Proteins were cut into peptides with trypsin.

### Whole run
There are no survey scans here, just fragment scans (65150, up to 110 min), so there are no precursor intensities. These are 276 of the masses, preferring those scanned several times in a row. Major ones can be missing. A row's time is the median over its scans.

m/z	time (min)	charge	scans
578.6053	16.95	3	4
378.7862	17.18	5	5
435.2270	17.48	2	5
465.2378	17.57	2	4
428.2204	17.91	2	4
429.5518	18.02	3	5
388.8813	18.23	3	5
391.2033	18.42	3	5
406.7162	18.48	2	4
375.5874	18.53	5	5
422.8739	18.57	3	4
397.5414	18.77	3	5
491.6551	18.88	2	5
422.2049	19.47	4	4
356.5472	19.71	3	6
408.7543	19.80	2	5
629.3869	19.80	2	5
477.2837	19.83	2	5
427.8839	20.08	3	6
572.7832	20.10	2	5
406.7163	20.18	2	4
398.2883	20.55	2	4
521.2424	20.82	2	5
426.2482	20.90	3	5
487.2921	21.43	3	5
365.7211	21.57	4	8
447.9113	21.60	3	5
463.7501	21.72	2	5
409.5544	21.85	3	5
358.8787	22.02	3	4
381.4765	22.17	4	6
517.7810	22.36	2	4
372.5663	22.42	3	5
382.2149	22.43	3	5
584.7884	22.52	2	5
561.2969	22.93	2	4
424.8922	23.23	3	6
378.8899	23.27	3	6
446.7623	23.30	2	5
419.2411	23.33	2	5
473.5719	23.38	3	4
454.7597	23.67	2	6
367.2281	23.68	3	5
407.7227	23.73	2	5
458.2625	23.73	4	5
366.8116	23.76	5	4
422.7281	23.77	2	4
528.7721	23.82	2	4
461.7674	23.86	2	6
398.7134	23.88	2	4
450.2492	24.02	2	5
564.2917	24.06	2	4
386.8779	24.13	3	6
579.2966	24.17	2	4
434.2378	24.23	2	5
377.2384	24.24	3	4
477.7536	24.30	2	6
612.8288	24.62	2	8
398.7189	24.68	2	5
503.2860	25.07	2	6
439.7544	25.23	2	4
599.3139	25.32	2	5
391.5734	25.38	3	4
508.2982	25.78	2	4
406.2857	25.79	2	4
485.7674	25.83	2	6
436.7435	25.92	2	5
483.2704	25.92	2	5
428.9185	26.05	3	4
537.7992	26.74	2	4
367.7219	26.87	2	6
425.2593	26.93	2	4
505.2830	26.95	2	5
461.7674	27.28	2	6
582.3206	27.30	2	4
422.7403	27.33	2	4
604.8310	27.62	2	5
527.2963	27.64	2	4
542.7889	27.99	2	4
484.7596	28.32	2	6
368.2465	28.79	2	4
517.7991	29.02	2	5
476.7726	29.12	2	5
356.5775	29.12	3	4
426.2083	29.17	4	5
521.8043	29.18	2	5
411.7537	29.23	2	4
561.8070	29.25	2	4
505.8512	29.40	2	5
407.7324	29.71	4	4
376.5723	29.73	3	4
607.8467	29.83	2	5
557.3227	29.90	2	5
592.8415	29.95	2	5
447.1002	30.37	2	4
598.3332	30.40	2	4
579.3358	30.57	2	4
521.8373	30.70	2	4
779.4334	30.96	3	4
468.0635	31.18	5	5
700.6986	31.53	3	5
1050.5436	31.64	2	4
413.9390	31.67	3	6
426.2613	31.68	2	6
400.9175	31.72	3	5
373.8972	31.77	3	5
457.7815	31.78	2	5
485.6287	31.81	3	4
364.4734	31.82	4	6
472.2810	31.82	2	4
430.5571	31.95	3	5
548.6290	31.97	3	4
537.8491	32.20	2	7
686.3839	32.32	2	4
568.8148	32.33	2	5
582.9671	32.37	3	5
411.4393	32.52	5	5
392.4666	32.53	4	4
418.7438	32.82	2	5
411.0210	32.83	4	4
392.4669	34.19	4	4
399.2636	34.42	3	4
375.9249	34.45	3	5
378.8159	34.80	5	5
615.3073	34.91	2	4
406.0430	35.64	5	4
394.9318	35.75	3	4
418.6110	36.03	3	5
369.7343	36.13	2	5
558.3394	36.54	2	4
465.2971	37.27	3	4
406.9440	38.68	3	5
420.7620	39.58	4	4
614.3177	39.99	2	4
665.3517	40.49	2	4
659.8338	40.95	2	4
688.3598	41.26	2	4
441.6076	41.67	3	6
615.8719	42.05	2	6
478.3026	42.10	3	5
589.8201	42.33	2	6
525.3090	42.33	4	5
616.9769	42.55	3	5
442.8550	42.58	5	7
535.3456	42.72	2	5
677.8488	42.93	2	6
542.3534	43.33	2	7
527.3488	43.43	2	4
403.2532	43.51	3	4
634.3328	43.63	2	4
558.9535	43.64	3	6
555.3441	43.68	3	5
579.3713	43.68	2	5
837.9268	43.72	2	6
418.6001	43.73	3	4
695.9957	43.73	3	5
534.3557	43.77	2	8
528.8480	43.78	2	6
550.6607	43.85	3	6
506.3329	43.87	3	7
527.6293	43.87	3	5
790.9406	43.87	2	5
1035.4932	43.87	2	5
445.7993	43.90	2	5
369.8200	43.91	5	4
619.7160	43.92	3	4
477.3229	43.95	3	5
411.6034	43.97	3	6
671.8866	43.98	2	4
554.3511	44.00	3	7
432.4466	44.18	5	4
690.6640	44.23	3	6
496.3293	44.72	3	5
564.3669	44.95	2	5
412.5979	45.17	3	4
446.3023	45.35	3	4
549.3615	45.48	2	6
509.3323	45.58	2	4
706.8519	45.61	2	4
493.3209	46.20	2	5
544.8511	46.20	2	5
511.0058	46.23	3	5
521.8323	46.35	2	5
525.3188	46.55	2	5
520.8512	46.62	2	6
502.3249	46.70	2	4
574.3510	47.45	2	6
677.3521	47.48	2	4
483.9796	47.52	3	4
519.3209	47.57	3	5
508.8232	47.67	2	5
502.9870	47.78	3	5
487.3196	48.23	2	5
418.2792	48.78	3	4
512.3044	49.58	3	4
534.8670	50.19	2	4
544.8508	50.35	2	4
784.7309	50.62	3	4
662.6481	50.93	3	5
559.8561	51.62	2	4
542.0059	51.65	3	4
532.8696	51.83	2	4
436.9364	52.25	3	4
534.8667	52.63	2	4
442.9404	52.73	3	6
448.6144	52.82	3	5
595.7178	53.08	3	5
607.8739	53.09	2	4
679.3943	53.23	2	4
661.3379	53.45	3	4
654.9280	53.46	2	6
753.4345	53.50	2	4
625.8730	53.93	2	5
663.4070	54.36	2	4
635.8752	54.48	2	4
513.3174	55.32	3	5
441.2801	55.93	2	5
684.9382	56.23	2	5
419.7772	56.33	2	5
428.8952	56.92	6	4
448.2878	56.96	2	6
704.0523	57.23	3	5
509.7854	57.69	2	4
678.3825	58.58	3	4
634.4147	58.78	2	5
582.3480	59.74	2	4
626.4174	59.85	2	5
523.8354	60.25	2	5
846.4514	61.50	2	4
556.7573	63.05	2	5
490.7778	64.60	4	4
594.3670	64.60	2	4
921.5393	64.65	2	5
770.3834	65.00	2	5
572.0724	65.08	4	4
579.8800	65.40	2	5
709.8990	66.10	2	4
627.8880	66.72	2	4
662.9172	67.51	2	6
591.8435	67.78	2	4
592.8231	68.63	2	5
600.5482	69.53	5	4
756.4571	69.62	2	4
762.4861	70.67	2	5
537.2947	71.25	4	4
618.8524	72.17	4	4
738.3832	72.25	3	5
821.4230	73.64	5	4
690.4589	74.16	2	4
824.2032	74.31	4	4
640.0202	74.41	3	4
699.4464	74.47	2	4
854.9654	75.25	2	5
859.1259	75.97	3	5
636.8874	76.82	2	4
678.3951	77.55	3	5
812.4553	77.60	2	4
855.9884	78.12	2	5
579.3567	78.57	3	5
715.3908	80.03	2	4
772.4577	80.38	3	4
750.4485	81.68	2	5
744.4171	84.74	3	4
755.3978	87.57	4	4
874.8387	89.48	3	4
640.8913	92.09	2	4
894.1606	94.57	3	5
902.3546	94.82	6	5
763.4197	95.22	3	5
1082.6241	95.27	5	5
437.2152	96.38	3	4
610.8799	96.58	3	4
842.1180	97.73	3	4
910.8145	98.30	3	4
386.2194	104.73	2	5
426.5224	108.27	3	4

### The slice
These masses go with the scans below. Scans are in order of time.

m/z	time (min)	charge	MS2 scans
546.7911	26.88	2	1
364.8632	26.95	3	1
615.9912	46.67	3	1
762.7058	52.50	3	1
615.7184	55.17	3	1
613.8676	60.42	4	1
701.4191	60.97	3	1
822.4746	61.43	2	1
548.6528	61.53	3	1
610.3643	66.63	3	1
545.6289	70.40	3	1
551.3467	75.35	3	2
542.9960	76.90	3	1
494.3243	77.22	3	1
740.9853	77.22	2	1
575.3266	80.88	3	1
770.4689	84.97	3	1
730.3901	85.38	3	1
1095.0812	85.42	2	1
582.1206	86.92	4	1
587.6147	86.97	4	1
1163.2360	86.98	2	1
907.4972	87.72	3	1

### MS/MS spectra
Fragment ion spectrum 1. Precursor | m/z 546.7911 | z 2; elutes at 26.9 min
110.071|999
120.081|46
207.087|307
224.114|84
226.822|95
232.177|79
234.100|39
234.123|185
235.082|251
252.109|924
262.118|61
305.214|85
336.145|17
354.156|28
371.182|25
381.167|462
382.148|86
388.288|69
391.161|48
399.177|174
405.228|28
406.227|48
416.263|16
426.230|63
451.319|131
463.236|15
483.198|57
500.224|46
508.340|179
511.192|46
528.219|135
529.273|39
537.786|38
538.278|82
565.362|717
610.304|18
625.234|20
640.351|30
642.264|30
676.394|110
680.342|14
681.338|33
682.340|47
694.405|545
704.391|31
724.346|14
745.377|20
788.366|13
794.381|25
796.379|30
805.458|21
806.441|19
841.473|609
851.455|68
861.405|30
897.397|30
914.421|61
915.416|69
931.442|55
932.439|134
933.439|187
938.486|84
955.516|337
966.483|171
Ranked matches:
* HNFEGGK(tmtpro) (confidence 99%)
Matched peaks:
- imm. H, 110.071
- imm. F, 120.081
- a2, 224.114
- b2-H2O, 234.100
- internal NF-CO, 234.123
- b2-NH3, 235.082
- b2, 252.109
- internal NF, 262.118
- tag ion, 305.214
- a3, 371.182
- b3-H2O, 381.167
- b3-NH3, 382.148
- internal NFE, 391.161
- b3, 399.177
- y1, 451.319
- a4, 500.224
- y2, 508.340
- b4-NH3, 511.192
- b4, 528.219
- prec-H2O++, 537.786
- prec-NH3++, 538.278
- y3, 565.362
- b6-NH3, 625.234
- b6, 642.264
- y4-H2O, 676.394
- y4, 694.405
- y5, 841.473
- y6-NH3, 938.486
- y6, 955.516

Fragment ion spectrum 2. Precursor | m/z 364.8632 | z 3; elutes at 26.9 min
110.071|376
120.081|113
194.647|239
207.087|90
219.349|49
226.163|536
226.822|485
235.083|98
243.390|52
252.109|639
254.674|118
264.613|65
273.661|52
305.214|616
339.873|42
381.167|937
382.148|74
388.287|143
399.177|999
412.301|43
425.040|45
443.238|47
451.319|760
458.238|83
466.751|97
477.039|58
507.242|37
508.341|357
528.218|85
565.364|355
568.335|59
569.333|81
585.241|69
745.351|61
Same neutral mass as scan 1, at another charge and at about the same time. Recurring here: that scan's b2, b3, b4, y1, y2 and y3.
Ranked matches:
* HNFEGGK(tmtpro) (confidence 95%)
Matched peaks:
- imm. H, 110.071
- imm. F, 120.081
- y1++, 226.163
- b2-NH3, 235.083
- b2, 252.109
- y2++, 254.674
- b4++, 264.613
- tag ion, 305.214
- b3-H2O, 381.167
- b3-NH3, 382.148
- b3, 399.177
- y1, 451.319
- y2, 508.341
- b4, 528.218
- y3, 565.364
- b5, 585.241

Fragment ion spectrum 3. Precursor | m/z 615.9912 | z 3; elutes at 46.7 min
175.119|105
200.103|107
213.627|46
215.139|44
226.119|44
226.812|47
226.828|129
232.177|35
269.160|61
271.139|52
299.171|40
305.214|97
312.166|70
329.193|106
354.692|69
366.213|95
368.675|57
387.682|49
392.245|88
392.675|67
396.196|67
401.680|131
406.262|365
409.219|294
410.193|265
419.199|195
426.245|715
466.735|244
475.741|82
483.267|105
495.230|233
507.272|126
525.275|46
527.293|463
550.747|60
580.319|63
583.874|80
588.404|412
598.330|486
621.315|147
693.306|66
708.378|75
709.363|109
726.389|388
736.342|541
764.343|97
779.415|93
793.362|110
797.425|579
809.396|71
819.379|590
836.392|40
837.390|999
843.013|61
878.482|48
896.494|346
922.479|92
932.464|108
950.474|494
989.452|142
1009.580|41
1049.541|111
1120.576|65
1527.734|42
Ranked matches:
* (tmtpro)-SDNDTIVAQATPPGR (confidence 99%)
Matched peaks:
- y1, 175.119
- internal AQ, 200.103
- y4++, 213.627
- internal TI, 215.139
- internal AQA, 271.139
- internal VAQ, 299.171
- tag ion, 305.214
- y3-NH3, 312.166
- y3, 329.193
- y7-H2O++, 354.692
- b1, 392.245
- y4-NH3, 409.219
- y4, 426.245
- b2, 507.272
- y5, 527.293
- y6-H2O, 580.319
- y6, 598.330
- b3, 621.315
- y7-H2O, 708.378
- y7-NH3, 709.363
- y7, 726.389
- b4, 736.342
- y8-H2O, 779.415
- y8, 797.425
- a5, 809.396
- b5-H2O, 819.379
- b5, 837.390
- y9-H2O, 878.482
- y9, 896.494
- a6, 922.479
- b6-H2O, 932.464
- b6, 950.474
- y10, 1009.580
- b7, 1049.541
- b8, 1120.576

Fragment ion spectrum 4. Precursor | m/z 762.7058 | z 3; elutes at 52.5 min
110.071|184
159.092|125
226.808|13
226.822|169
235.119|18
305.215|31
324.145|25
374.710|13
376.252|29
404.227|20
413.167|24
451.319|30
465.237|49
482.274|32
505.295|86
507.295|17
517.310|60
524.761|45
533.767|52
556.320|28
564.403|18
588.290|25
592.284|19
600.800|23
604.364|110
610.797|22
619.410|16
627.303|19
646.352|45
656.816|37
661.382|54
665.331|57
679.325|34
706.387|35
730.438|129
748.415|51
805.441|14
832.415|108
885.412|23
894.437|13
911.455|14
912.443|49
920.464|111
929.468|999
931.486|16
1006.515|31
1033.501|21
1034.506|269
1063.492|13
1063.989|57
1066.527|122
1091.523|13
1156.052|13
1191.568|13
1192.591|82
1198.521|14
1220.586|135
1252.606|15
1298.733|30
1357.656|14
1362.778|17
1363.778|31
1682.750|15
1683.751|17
Ranked matches:
* (tmtpro)-AEVGSGDNWHPGEELTQR (confidence 99%)
Matched peaks:
- imm. H, 110.071
- imm. W, 159.092
- internal HP, 235.119
- tag ion, 305.215
- internal WH, 324.145
- b1, 376.252
- y3, 404.227
- internal PGEE, 413.167
- y8++, 465.237
- b2, 505.295
- y4, 517.310
- y9-H2O++, 524.761
- y9++, 533.767
- b3, 604.364
- y5, 646.352
- b4, 661.382
- b10++, 679.325
- b5, 748.415
- b6, 805.441
- y7, 832.415
- b14++, 885.412
- y8-H2O, 911.455
- y8-NH3, 912.443
- b7, 920.464
- y8, 929.468
- a8, 1006.515
- b8, 1034.506
- y9, 1066.527
- a9, 1192.591
- b9, 1220.586
- y10, 1252.606
- b10, 1357.656
- y15, 1682.750
- y15 iso1, 1683.751

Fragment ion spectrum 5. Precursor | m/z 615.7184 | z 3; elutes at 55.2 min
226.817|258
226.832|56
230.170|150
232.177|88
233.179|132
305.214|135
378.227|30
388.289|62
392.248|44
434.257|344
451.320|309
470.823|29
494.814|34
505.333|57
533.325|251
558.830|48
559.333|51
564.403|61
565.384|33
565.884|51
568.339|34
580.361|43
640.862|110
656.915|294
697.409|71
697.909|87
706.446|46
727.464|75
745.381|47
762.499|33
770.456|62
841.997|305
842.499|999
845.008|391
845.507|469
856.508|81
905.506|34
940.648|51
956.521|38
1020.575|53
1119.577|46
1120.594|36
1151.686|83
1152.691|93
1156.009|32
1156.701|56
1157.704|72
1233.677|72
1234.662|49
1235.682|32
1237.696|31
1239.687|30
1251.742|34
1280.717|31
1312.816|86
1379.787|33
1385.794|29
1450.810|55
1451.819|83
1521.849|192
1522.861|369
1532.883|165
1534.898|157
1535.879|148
Ranked matches:
* (tmtpro)-EVPFQGK(tmtpro)K(tmtpro) (confidence 95%)
Matched peaks:
- tag ion, 305.214
- b1, 434.257
- y1, 451.320
- y3++, 470.823
- a2, 505.333
- b2, 533.325
- y6++, 656.915
- b7++, 697.909
- y7++, 706.446
- b5, 905.506
- y3, 940.648
- y6, 1312.816

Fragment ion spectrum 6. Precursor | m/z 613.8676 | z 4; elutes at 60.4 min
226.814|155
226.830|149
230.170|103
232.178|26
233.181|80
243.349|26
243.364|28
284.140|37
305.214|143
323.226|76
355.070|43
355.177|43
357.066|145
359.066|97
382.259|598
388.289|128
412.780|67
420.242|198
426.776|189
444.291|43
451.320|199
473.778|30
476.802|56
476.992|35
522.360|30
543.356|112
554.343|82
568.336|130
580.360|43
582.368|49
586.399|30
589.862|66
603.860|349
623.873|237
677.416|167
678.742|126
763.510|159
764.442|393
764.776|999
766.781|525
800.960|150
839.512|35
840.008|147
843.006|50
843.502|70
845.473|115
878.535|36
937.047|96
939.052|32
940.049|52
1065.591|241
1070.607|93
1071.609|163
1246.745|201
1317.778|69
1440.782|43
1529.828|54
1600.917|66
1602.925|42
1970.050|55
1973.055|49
Ranked matches:
* (tmtpro)-DK(tmtpro)PWAPTGIDGVK(tmtpro)R (confidence 90%)
Matched peaks:
- tag ion, 305.214
- internal PWA, 355.177
- y4++, 382.259
- b1, 420.242
- b2++, 426.776
- b4++, 568.336
- b5++, 603.860
- y9++, 623.873
- y4, 763.510
- y12++, 800.960
- b10++, 845.473
- y5, 878.535
- y9, 1246.745
- y10, 1317.778
- y12, 1600.917

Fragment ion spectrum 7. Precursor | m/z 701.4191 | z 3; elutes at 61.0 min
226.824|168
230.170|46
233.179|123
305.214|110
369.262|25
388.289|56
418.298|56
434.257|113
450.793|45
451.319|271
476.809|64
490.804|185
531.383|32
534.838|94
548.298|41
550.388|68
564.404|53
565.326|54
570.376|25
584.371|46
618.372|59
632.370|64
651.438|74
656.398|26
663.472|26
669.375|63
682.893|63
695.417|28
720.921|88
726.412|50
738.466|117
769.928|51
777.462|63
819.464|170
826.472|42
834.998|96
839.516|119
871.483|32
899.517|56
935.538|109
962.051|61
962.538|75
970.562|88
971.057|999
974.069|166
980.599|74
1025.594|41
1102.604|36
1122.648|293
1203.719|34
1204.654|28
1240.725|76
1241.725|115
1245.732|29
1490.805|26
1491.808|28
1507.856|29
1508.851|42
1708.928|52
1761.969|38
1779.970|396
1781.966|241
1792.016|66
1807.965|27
Ranked matches:
* (tmtpro)-EGGK(tmtpro)PWTSSLK(tmtpro) (confidence 99%)
Matched peaks:
- tag ion, 305.214
- b1, 434.257
- y1, 451.319
- b4++, 490.804
- b3, 548.298
- y2, 564.404
- b6++, 632.370
- y3, 651.438
- b7++, 682.893
- prec-H2O+++, 695.417
- b8++, 726.412
- y4, 738.466
- b9++, 769.928
- b10++, 826.472
- y10++, 834.998
- y5, 839.516
- b4, 980.599
- y6, 1025.594
- y7, 1122.648
- b6-H2O, 1245.732

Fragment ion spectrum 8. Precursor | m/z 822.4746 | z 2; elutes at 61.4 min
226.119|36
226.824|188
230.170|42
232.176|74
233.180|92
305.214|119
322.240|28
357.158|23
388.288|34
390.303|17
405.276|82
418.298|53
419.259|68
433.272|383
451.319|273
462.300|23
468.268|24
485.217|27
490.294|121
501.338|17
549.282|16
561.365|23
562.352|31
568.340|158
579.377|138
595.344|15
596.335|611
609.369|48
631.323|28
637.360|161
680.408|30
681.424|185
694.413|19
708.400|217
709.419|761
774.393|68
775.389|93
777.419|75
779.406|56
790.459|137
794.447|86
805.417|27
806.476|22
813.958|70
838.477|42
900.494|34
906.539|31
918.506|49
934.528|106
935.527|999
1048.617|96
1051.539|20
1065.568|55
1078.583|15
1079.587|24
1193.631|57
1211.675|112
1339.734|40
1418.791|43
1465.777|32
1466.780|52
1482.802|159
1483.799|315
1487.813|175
Ranked matches:
* (tmtpro)-QYLPQMQK(tmtpro) (confidence 99%)
Matched peaks:
- internal PQ, 226.119
- tag ion, 305.214
- internal PQM, 357.158
- a1, 405.276
- b1, 433.272
- y1, 451.319
- y5++, 468.268
- internal PQMQ, 485.217
- y2-H2O, 561.365
- y2-NH3, 562.352
- a2, 568.340
- y2, 579.377
- b2, 596.335
- a3, 681.424
- b3, 709.419
- b4, 806.476
- prec-NH3++, 813.958
- y4, 838.477
- a5, 906.539
- y5-NH3, 918.506
- b5, 934.528
- y5, 935.527
- y6, 1048.617
- b6, 1065.568
- b7, 1193.631
- y7, 1211.675

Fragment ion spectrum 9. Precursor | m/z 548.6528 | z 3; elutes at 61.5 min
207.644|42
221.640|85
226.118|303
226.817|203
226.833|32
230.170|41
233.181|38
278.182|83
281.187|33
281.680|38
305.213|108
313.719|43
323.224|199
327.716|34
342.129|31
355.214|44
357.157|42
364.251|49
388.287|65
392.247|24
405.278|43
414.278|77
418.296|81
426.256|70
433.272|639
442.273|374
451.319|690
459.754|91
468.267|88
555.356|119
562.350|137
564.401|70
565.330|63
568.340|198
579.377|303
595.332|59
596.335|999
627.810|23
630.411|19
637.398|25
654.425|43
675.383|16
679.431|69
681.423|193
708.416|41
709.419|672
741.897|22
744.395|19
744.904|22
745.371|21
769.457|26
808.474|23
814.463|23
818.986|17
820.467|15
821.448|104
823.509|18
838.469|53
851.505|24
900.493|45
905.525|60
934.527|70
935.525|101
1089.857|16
Same neutral mass as scan 8, in a different charge state and at about the same time. The peaks in common include scan 8's b2, b3, b5, y1, y2, y4, y5 and y5++.
Ranked matches:
* (tmtpro)-QYLPQMQK(tmtpro) (confidence 99%)
Matched peaks:
- internal PQ, 226.118
- y2-NH3++, 281.680
- tag ion, 305.213
- internal PQM, 357.157
- a1, 405.278
- b1, 433.272
- y1, 451.319
- y5-NH3++, 459.754
- y5++, 468.267
- y2-NH3, 562.350
- a2, 568.340
- y2, 579.377
- b2, 596.335
- a3, 681.423
- b3, 709.419
- y4-H2O, 820.467
- y4-NH3, 821.448
- y4, 838.469
- b5, 934.527
- y5, 935.525

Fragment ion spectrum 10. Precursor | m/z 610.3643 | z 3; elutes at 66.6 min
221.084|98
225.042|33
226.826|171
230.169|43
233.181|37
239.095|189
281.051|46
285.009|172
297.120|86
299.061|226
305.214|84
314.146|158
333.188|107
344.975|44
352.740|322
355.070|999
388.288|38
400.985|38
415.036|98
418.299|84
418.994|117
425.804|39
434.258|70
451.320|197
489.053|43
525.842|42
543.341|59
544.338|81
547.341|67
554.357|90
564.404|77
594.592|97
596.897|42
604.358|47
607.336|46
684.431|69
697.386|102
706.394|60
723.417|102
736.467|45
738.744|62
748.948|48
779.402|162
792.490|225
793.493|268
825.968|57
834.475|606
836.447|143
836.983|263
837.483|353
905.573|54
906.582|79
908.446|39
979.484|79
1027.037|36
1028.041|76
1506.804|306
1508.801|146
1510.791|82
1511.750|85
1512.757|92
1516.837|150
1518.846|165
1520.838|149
Ranked matches:
* (tmtpro)-LK(tmtpro)AEGLFESAR (confidence 90%)
Matched peaks:
- tag ion, 305.214
- y3, 333.188
- b1, 418.299
- b2++, 425.804
- b4++, 525.842
- b5++, 554.357
- prec-H2O+++, 604.358
- b7++, 684.431
- y10-H2O++, 697.386
- y10++, 706.394
- b8++, 748.948
- y7, 779.402
- y8, 908.446
- y9, 979.484

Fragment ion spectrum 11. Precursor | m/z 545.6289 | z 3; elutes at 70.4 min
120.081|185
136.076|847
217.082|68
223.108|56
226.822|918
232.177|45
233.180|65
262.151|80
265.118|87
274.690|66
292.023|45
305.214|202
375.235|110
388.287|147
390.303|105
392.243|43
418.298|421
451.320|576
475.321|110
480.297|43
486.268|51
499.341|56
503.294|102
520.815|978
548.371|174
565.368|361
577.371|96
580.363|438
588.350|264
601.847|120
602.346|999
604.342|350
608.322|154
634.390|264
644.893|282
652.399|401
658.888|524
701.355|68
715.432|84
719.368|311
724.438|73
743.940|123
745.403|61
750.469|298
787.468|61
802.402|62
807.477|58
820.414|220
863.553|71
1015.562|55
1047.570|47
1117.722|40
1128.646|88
Ranked matches:
* (tmtpro)-LFSYTDTQISR (confidence 99%)
Matched peaks:
- imm. F, 120.081
- imm. Y, 136.076
- y2, 262.151
- tag ion, 305.214
- y3, 375.235
- a1, 390.303
- b1, 418.298
- y4-NH3, 486.268
- y4, 503.294
- b2, 565.368
- y5, 604.342
- b3-H2O, 634.390
- b3, 652.399
- y6-H2O, 701.355
- y6, 719.368
- y7-H2O, 802.402
- y7, 820.414

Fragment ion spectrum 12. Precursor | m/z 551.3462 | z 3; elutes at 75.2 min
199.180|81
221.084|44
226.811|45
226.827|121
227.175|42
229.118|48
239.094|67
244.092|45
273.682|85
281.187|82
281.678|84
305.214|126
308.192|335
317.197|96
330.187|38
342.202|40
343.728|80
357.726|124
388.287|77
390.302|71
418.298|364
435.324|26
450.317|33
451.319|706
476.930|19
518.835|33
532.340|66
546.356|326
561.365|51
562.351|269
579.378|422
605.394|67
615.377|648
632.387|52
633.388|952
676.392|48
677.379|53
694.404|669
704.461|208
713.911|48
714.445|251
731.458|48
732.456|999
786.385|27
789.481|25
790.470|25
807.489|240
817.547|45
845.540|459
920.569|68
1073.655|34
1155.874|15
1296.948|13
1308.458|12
Ranked matches:
* (tmtpro)-IQSVLLDQK(tmtpro) (confidence 99%)
Matched peaks:
- internal LL-CO, 199.180
- internal LL, 227.175
- internal LD, 229.118
- internal DQ, 244.092
- y2-NH3++, 281.678
- tag ion, 305.214
- internal LLD, 342.202
- a1, 390.302
- b1, 418.298
- y1, 451.319
- b2, 546.356
- y2-H2O, 561.365
- y2-NH3, 562.351
- y2, 579.378
- a3, 605.394
- b3-H2O, 615.377
- b3, 633.388
- y3-H2O, 676.392
- y3-NH3, 677.379
- y3, 694.404
- a4, 704.461
- b4-H2O, 714.445
- b4, 732.456
- y4-H2O, 789.481
- y4-NH3, 790.470
- y4, 807.489
- a5, 817.547
- b5, 845.540
- y5, 920.569
- b7, 1073.655

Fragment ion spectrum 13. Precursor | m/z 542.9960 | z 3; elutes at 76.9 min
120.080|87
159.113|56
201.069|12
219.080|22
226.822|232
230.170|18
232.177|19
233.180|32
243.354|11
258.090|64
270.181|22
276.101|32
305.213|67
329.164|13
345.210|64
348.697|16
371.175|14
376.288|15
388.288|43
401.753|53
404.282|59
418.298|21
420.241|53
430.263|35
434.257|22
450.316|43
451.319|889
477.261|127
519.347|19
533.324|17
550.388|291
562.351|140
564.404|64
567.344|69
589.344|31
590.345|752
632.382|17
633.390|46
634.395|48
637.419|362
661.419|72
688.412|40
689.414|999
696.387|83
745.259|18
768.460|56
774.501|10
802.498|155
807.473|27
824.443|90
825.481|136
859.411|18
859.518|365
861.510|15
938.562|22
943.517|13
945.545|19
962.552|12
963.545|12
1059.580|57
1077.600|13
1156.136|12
Ranked matches:
* (tmtpro)-DGLVLGMSVK(tmtpro) (confidence 99%)
Matched peaks:
- internal MS-H2O, 201.069
- internal MS, 219.080
- internal GMS-H2O, 258.090
- internal GLV, 270.181
- internal GMS, 276.101
- tag ion, 305.213
- b1, 420.241
- y1, 451.319
- b2, 477.261
- y2, 550.388
- a3, 562.351
- y8-NH3++, 567.344
- b3, 590.345
- y3, 637.419
- a4, 661.419
- b4, 689.414
- y4, 768.460
- a5, 774.501
- b5, 802.498
- y5-H2O, 807.473
- y5, 825.481
- b6, 859.518
- y6, 938.562
- b8-H2O, 1059.580
- b8, 1077.600

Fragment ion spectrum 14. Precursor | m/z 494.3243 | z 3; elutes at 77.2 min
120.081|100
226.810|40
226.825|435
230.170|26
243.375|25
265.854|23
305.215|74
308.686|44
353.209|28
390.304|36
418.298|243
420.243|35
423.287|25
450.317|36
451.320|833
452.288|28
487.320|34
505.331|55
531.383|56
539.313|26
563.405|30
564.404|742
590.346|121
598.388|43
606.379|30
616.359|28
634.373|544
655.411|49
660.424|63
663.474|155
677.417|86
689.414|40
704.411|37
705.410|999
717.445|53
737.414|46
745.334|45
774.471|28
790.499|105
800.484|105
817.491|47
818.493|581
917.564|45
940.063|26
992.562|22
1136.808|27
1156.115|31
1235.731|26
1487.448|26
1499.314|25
Ranked matches:
* (tmtpro)-ISEALVLK(tmtpro) (confidence 99%)
Matched peaks:
- tag ion, 305.215
- a1, 390.304
- b1, 418.298
- y1, 451.320
- b2-H2O, 487.320
- b2, 505.331
- y2, 564.404
- a3, 606.379
- b3-H2O, 616.359
- b3, 634.373
- y3, 663.474
- a4, 677.417
- b4, 705.410
- a5, 790.499
- b5-H2O, 800.484
- b5, 818.493
- b6, 917.564

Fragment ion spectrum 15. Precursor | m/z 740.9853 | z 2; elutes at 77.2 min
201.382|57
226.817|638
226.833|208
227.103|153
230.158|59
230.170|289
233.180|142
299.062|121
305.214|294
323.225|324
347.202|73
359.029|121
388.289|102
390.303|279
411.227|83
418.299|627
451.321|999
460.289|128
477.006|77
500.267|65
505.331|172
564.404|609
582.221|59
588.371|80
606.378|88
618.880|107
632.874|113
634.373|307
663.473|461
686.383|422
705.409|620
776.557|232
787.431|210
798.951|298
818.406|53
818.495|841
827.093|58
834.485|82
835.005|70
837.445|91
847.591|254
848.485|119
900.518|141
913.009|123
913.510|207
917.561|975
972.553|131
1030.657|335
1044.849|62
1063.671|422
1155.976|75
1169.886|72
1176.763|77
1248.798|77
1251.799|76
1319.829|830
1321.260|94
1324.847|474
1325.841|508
Same neutral mass as scan 14, at another charge and at about the same time. The peaks in common include that scan's b2, b3, b4, b5, b6, y1, y2 and y3.
Ranked matches:
* (tmtpro)-ISEALVLK(tmtpro) (confidence 99%)
Matched peaks:
- tag ion, 305.214
- a1, 390.303
- b1, 418.299
- y1, 451.321
- b2, 505.331
- y2, 564.404
- a3, 606.378
- b3, 634.373
- y3, 663.473
- b4, 705.409
- y4, 776.557
- b5, 818.495
- y5, 847.591
- b6, 917.561
- y7, 1063.671

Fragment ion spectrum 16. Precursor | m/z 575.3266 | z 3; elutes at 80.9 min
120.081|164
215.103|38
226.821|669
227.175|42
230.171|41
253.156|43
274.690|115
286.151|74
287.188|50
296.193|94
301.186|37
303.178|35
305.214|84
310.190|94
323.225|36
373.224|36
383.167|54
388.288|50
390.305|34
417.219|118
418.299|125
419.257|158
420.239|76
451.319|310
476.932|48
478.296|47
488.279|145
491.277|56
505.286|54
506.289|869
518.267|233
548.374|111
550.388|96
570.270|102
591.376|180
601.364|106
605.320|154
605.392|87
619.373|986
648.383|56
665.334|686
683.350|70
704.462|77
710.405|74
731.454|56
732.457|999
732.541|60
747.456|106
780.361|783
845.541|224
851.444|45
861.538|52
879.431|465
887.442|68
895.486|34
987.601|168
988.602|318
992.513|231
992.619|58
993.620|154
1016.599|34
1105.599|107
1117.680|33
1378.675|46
Ranked matches:
* (tmtpro)-NSILLVDFTNQR (confidence 99%)
Matched peaks:
- imm. F, 120.081
- internal VD, 215.103
- internal IL, 227.175
- y2-NH3, 286.151
- y2, 303.178
- tag ion, 305.214
- y3, 417.219
- b1, 419.257
- a2, 478.296
- b2-H2O, 488.279
- b2, 506.289
- y4, 518.267
- a3, 591.376
- b3-H2O, 601.364
- b3, 619.373
- y5, 665.334
- a4, 704.462
- b4, 732.457
- y6, 780.361
- b5, 845.541
- y7, 879.431
- y8, 992.513
- y9, 1105.599

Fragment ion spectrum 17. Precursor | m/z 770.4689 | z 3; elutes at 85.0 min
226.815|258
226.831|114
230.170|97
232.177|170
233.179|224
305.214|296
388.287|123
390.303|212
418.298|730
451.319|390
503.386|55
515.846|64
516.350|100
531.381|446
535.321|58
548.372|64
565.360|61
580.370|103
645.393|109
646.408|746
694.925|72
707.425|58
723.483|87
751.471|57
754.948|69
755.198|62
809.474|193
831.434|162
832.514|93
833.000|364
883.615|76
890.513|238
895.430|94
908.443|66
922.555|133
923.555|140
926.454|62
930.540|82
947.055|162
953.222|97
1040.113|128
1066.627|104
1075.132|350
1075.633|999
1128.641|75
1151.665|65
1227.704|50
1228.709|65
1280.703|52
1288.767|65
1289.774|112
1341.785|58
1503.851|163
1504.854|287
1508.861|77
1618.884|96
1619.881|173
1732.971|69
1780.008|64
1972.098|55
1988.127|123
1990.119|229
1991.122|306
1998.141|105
Ranked matches:
* (tmtpro)-LIN(deam)YLVEEFK(tmtpro)K(tmtpro) (confidence 99%)
Matched peaks:
- tag ion, 305.214
- a1, 390.303
- b1, 418.298
- y1, 451.319
- a2, 503.386
- y3++, 515.846
- b2, 531.381
- y4++, 580.370
- b3, 646.408
- b4, 809.474
- y2, 883.615
- b5, 922.555
- b5 iso1, 923.555
- y5, 1288.767

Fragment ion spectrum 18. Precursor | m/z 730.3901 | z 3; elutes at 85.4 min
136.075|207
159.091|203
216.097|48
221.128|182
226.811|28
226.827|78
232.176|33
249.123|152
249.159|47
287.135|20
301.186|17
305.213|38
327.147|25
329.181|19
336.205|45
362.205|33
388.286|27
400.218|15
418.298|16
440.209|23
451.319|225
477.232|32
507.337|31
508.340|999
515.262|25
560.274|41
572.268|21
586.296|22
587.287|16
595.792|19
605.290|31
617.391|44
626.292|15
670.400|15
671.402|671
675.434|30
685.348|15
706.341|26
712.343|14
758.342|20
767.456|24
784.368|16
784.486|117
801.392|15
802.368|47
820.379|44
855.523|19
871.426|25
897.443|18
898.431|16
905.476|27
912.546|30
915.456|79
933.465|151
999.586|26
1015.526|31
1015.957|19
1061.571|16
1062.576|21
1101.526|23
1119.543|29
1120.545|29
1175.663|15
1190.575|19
Ranked matches:
* TFLDQTGGLWASGALYGK(tmtpro) (confidence 99%)
Matched peaks:
- imm. Y, 136.075
- imm. W, 159.091
- internal TGG, 216.097
- a2, 221.128
- b2, 249.123
- internal QTG, 287.135
- tag ion, 305.213
- internal TGGL, 329.181
- y3++, 336.205
- b3, 362.205
- y1, 451.319
- b4, 477.232
- y2, 508.340
- b5, 605.290
- y3, 671.402
- b6, 706.341
- y4-NH3, 767.456
- y4, 784.486
- b8-H2O, 802.368
- b8, 820.379
- y5, 855.523
- y15-H2O++, 905.476
- y6, 912.546
- b9-H2O, 915.456
- b9, 933.465
- b10-H2O, 1101.526
- b10, 1119.543
- b10 iso1, 1120.545
- b11, 1190.575

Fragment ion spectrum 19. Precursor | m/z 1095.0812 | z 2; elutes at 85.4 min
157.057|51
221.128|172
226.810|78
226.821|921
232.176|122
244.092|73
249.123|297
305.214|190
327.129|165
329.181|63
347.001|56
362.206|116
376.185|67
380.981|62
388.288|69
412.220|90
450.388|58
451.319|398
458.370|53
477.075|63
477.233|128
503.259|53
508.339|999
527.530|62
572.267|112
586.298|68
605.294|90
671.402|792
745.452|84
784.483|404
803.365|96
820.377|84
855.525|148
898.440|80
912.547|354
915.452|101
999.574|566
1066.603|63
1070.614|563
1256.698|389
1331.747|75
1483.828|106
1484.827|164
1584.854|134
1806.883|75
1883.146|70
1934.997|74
Same neutral mass as scan 18, in a different charge state and at about the same time. Shared peaks include that scan's b5, b8, y1, y2, y3, y4, y5 and y6.
Ranked matches:
* TFLDQTGGLWASGALYGK(tmtpro) (confidence 99%)
Matched peaks:
- a2, 221.128
- internal DQ, 244.092
- b2, 249.123
- tag ion, 305.214
- internal TGGL, 329.181
- b3, 362.206
- internal FLD, 376.185
- y1, 451.319
- b4, 477.233
- y2, 508.339
- b5, 605.294
- y3, 671.402
- y4, 784.483
- b8, 820.377
- y5, 855.525
- y6, 912.547
- b9-H2O, 915.452
- y7, 999.574
- y8, 1070.614
- y9, 1256.698
- y12, 1483.828
- y12 iso1, 1484.827
- y13, 1584.854

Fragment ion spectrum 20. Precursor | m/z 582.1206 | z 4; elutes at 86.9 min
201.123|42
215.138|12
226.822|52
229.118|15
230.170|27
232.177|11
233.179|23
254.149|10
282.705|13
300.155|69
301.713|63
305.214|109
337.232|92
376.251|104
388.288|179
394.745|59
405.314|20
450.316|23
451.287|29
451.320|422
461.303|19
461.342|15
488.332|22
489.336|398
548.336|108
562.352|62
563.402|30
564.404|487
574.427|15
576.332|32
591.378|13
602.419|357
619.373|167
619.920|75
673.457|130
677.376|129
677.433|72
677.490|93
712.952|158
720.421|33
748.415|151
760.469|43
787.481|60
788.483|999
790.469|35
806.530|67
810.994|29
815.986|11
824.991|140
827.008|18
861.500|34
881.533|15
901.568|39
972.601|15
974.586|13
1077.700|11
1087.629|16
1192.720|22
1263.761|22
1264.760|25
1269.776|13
Ranked matches:
* (tmtpro)-ALLADIADK(tmtpro)ELLK(tmtpro) (confidence 99%)
Matched peaks:
- internal DI-CO, 201.123
- internal DI, 229.118
- y2++, 282.705
- internal LAD, 300.155
- tag ion, 305.214
- b1, 376.251
- y1, 451.320
- a2, 461.342
- b2, 489.336
- internal DK(tmtpro), 548.336
- internal K(tmtpro)E, 562.352
- y2, 564.404
- a3, 574.427
- b3, 602.419
- internal ADK(tmtpro), 619.373
- y5++, 619.920
- b4, 673.457
- internal DK(tmtpro)E, 677.376
- y6++, 677.433
- y3, 677.490
- y7++, 712.952
- internal ADK(tmtpro)E, 748.415
- b9++, 760.469
- b5, 788.483
- y4, 806.530
- b10-H2O++, 815.986
- b10++, 824.991
- y9++, 827.008
- b11++, 881.533
- b6, 901.568
- b7, 972.601
- b8, 1087.629

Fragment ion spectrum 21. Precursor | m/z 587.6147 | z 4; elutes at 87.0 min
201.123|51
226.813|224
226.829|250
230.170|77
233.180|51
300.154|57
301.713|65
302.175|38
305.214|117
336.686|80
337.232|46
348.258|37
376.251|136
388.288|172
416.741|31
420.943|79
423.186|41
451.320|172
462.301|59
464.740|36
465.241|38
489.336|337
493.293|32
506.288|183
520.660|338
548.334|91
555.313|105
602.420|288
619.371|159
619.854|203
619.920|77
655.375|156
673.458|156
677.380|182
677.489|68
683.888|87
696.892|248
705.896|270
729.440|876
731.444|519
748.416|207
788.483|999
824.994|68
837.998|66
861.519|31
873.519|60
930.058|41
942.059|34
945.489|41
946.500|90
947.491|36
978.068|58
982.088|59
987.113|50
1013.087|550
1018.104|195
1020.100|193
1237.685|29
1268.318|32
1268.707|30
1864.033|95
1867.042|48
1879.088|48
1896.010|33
Compared with scan 20, this peptide measures about 21.98 Da heavier. Shared peaks include scan 20's b1, b2, b3, b4, b5, y1, y3 and y5++. Moved by the same mass, divided by the ion's charge: scan 20's y9++ to 837.998.
Ranked matches:
* (tmtpro)-ALLADIADK(tmtpro)ELLK(tmtpro) + a sodium ion in place of a proton (+21.982 Da) (site open) (confidence 90%)
Matched peaks:
- internal LAD, 300.154
- tag ion, 305.214
- a1, 348.258
- b1, 376.251
- y1, 451.320
- b2, 489.336
- y8+++, 520.660
- b3, 602.420
- y5++, 619.920
- b4, 673.458
- y3, 677.489
- b5, 788.483
- y9++, 837.998
- y10++, 873.519
- y11++, 930.058

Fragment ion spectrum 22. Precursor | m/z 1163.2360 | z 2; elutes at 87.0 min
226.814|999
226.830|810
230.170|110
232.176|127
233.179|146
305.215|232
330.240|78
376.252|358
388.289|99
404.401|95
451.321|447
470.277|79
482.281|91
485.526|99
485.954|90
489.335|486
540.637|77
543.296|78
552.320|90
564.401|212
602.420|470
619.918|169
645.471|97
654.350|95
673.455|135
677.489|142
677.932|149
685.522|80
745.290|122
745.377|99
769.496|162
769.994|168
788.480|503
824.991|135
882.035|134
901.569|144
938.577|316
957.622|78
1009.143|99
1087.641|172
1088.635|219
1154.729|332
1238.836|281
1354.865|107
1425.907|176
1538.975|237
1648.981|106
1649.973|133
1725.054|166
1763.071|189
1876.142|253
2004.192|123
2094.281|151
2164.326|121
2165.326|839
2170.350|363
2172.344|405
Same neutral mass as scan 20, at another charge and at about the same time. The peaks in common include that scan's b4, b5, b6, b8, b10++, y1, y2 and y3.
Ranked matches:
* (tmtpro)-ALLADIADK(tmtpro)ELLK(tmtpro) (confidence 99%)
Matched peaks:
- tag ion, 305.215
- b1, 376.252
- y1, 451.321
- b2, 489.335
- y2, 564.401
- b3, 602.420
- b4, 673.455
- y3, 677.489
- y8++, 769.496
- y8++ iso1, 769.994
- b5, 788.480
- b10++, 824.991
- b6, 901.569
- b8, 1087.641
- prec-NH3++, 1154.729
- y5, 1238.836
- b10, 1648.981
- b10 iso1, 1649.973

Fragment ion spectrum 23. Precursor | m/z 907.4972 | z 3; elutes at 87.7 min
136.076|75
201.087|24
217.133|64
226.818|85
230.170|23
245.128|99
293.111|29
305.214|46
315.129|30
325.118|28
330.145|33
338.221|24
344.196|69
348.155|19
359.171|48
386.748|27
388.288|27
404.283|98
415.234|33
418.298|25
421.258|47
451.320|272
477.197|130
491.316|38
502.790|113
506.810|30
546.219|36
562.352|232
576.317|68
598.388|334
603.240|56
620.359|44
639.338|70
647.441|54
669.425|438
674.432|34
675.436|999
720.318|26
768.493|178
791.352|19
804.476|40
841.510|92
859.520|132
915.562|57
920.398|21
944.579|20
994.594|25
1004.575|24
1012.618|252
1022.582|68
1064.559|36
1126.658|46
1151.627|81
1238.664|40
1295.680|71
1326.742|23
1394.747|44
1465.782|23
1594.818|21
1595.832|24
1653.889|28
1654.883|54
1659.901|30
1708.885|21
Ranked matches:
* (tmtpro)-VSALPSYESGVAENPFVAFK(tmtpro) (confidence 99%)
Matched peaks:
- imm. Y, 136.076
- internal AE, 201.087
- internal PF-CO, 217.133
- internal PF, 245.128
- internal YE, 293.111
- tag ion, 305.214
- internal AEN, 315.129
- internal PSY-H2O, 330.145
- internal PFV, 344.196
- internal PSY, 348.155
- internal NPF, 359.171
- b1, 404.283
- internal PFVA, 415.234
- y1, 451.320
- internal PSYE, 477.197
- b2, 491.316
- y6++, 506.810
- b3, 562.352
- y2, 598.388
- a4, 647.441
- y3, 669.425
- b4, 675.436
- y4, 768.493
- b6-H2O, 841.510
- b6, 859.520
- y5, 915.562
- a7, 994.594
- b7-H2O, 1004.575
- y6, 1012.618
- b7, 1022.582
- y7, 1126.658
- b8, 1151.627
- b9, 1238.664
- b10, 1295.680
- y9, 1326.742
- b11, 1394.747
- b12, 1465.782
- b13, 1594.818
- b13 iso1, 1595.832
- b14, 1708.885

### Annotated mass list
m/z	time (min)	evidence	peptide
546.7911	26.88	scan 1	HNFEGGK(tmtpro)
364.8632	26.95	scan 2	HNFEGGK(tmtpro)
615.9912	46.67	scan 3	(tmtpro)-SDNDTIVAQATPPGR
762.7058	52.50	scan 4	(tmtpro)-AEVGSGDNWHPGEELTQR
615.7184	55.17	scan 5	(tmtpro)-EVPFQGK(tmtpro)K(tmtpro)
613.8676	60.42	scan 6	(tmtpro)-DK(tmtpro)PWAPTGIDGVK(tmtpro)R
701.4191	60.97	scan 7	(tmtpro)-EGGK(tmtpro)PWTSSLK(tmtpro)
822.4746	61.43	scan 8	(tmtpro)-QYLPQMQK(tmtpro)
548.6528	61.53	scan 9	(tmtpro)-QYLPQMQK(tmtpro)
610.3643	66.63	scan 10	(tmtpro)-LK(tmtpro)AEGLFESAR
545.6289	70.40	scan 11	(tmtpro)-LFSYTDTQISR
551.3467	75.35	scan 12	(tmtpro)-IQSVLLDQK(tmtpro)
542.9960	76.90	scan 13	(tmtpro)-DGLVLGMSVK(tmtpro)
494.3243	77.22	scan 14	(tmtpro)-ISEALVLK(tmtpro)
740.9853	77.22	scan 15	(tmtpro)-ISEALVLK(tmtpro)
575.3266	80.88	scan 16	(tmtpro)-NSILLVDFTNQR
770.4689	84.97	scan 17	(tmtpro)-LIN(deam)YLVEEFK(tmtpro)K(tmtpro)
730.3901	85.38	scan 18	TFLDQTGGLWASGALYGK(tmtpro)
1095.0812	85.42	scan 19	TFLDQTGGLWASGALYGK(tmtpro)
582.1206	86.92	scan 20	(tmtpro)-ALLADIADK(tmtpro)ELLK(tmtpro)
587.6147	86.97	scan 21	(tmtpro)-ALLADIADK(tmtpro)ELLK(tmtpro) + a sodium ion in place of a proton (+21.982 Da) (site open)
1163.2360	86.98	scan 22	(tmtpro)-ALLADIADK(tmtpro)ELLK(tmtpro)
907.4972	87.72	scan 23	(tmtpro)-VSALPSYESGVAENPFVAFK(tmtpro)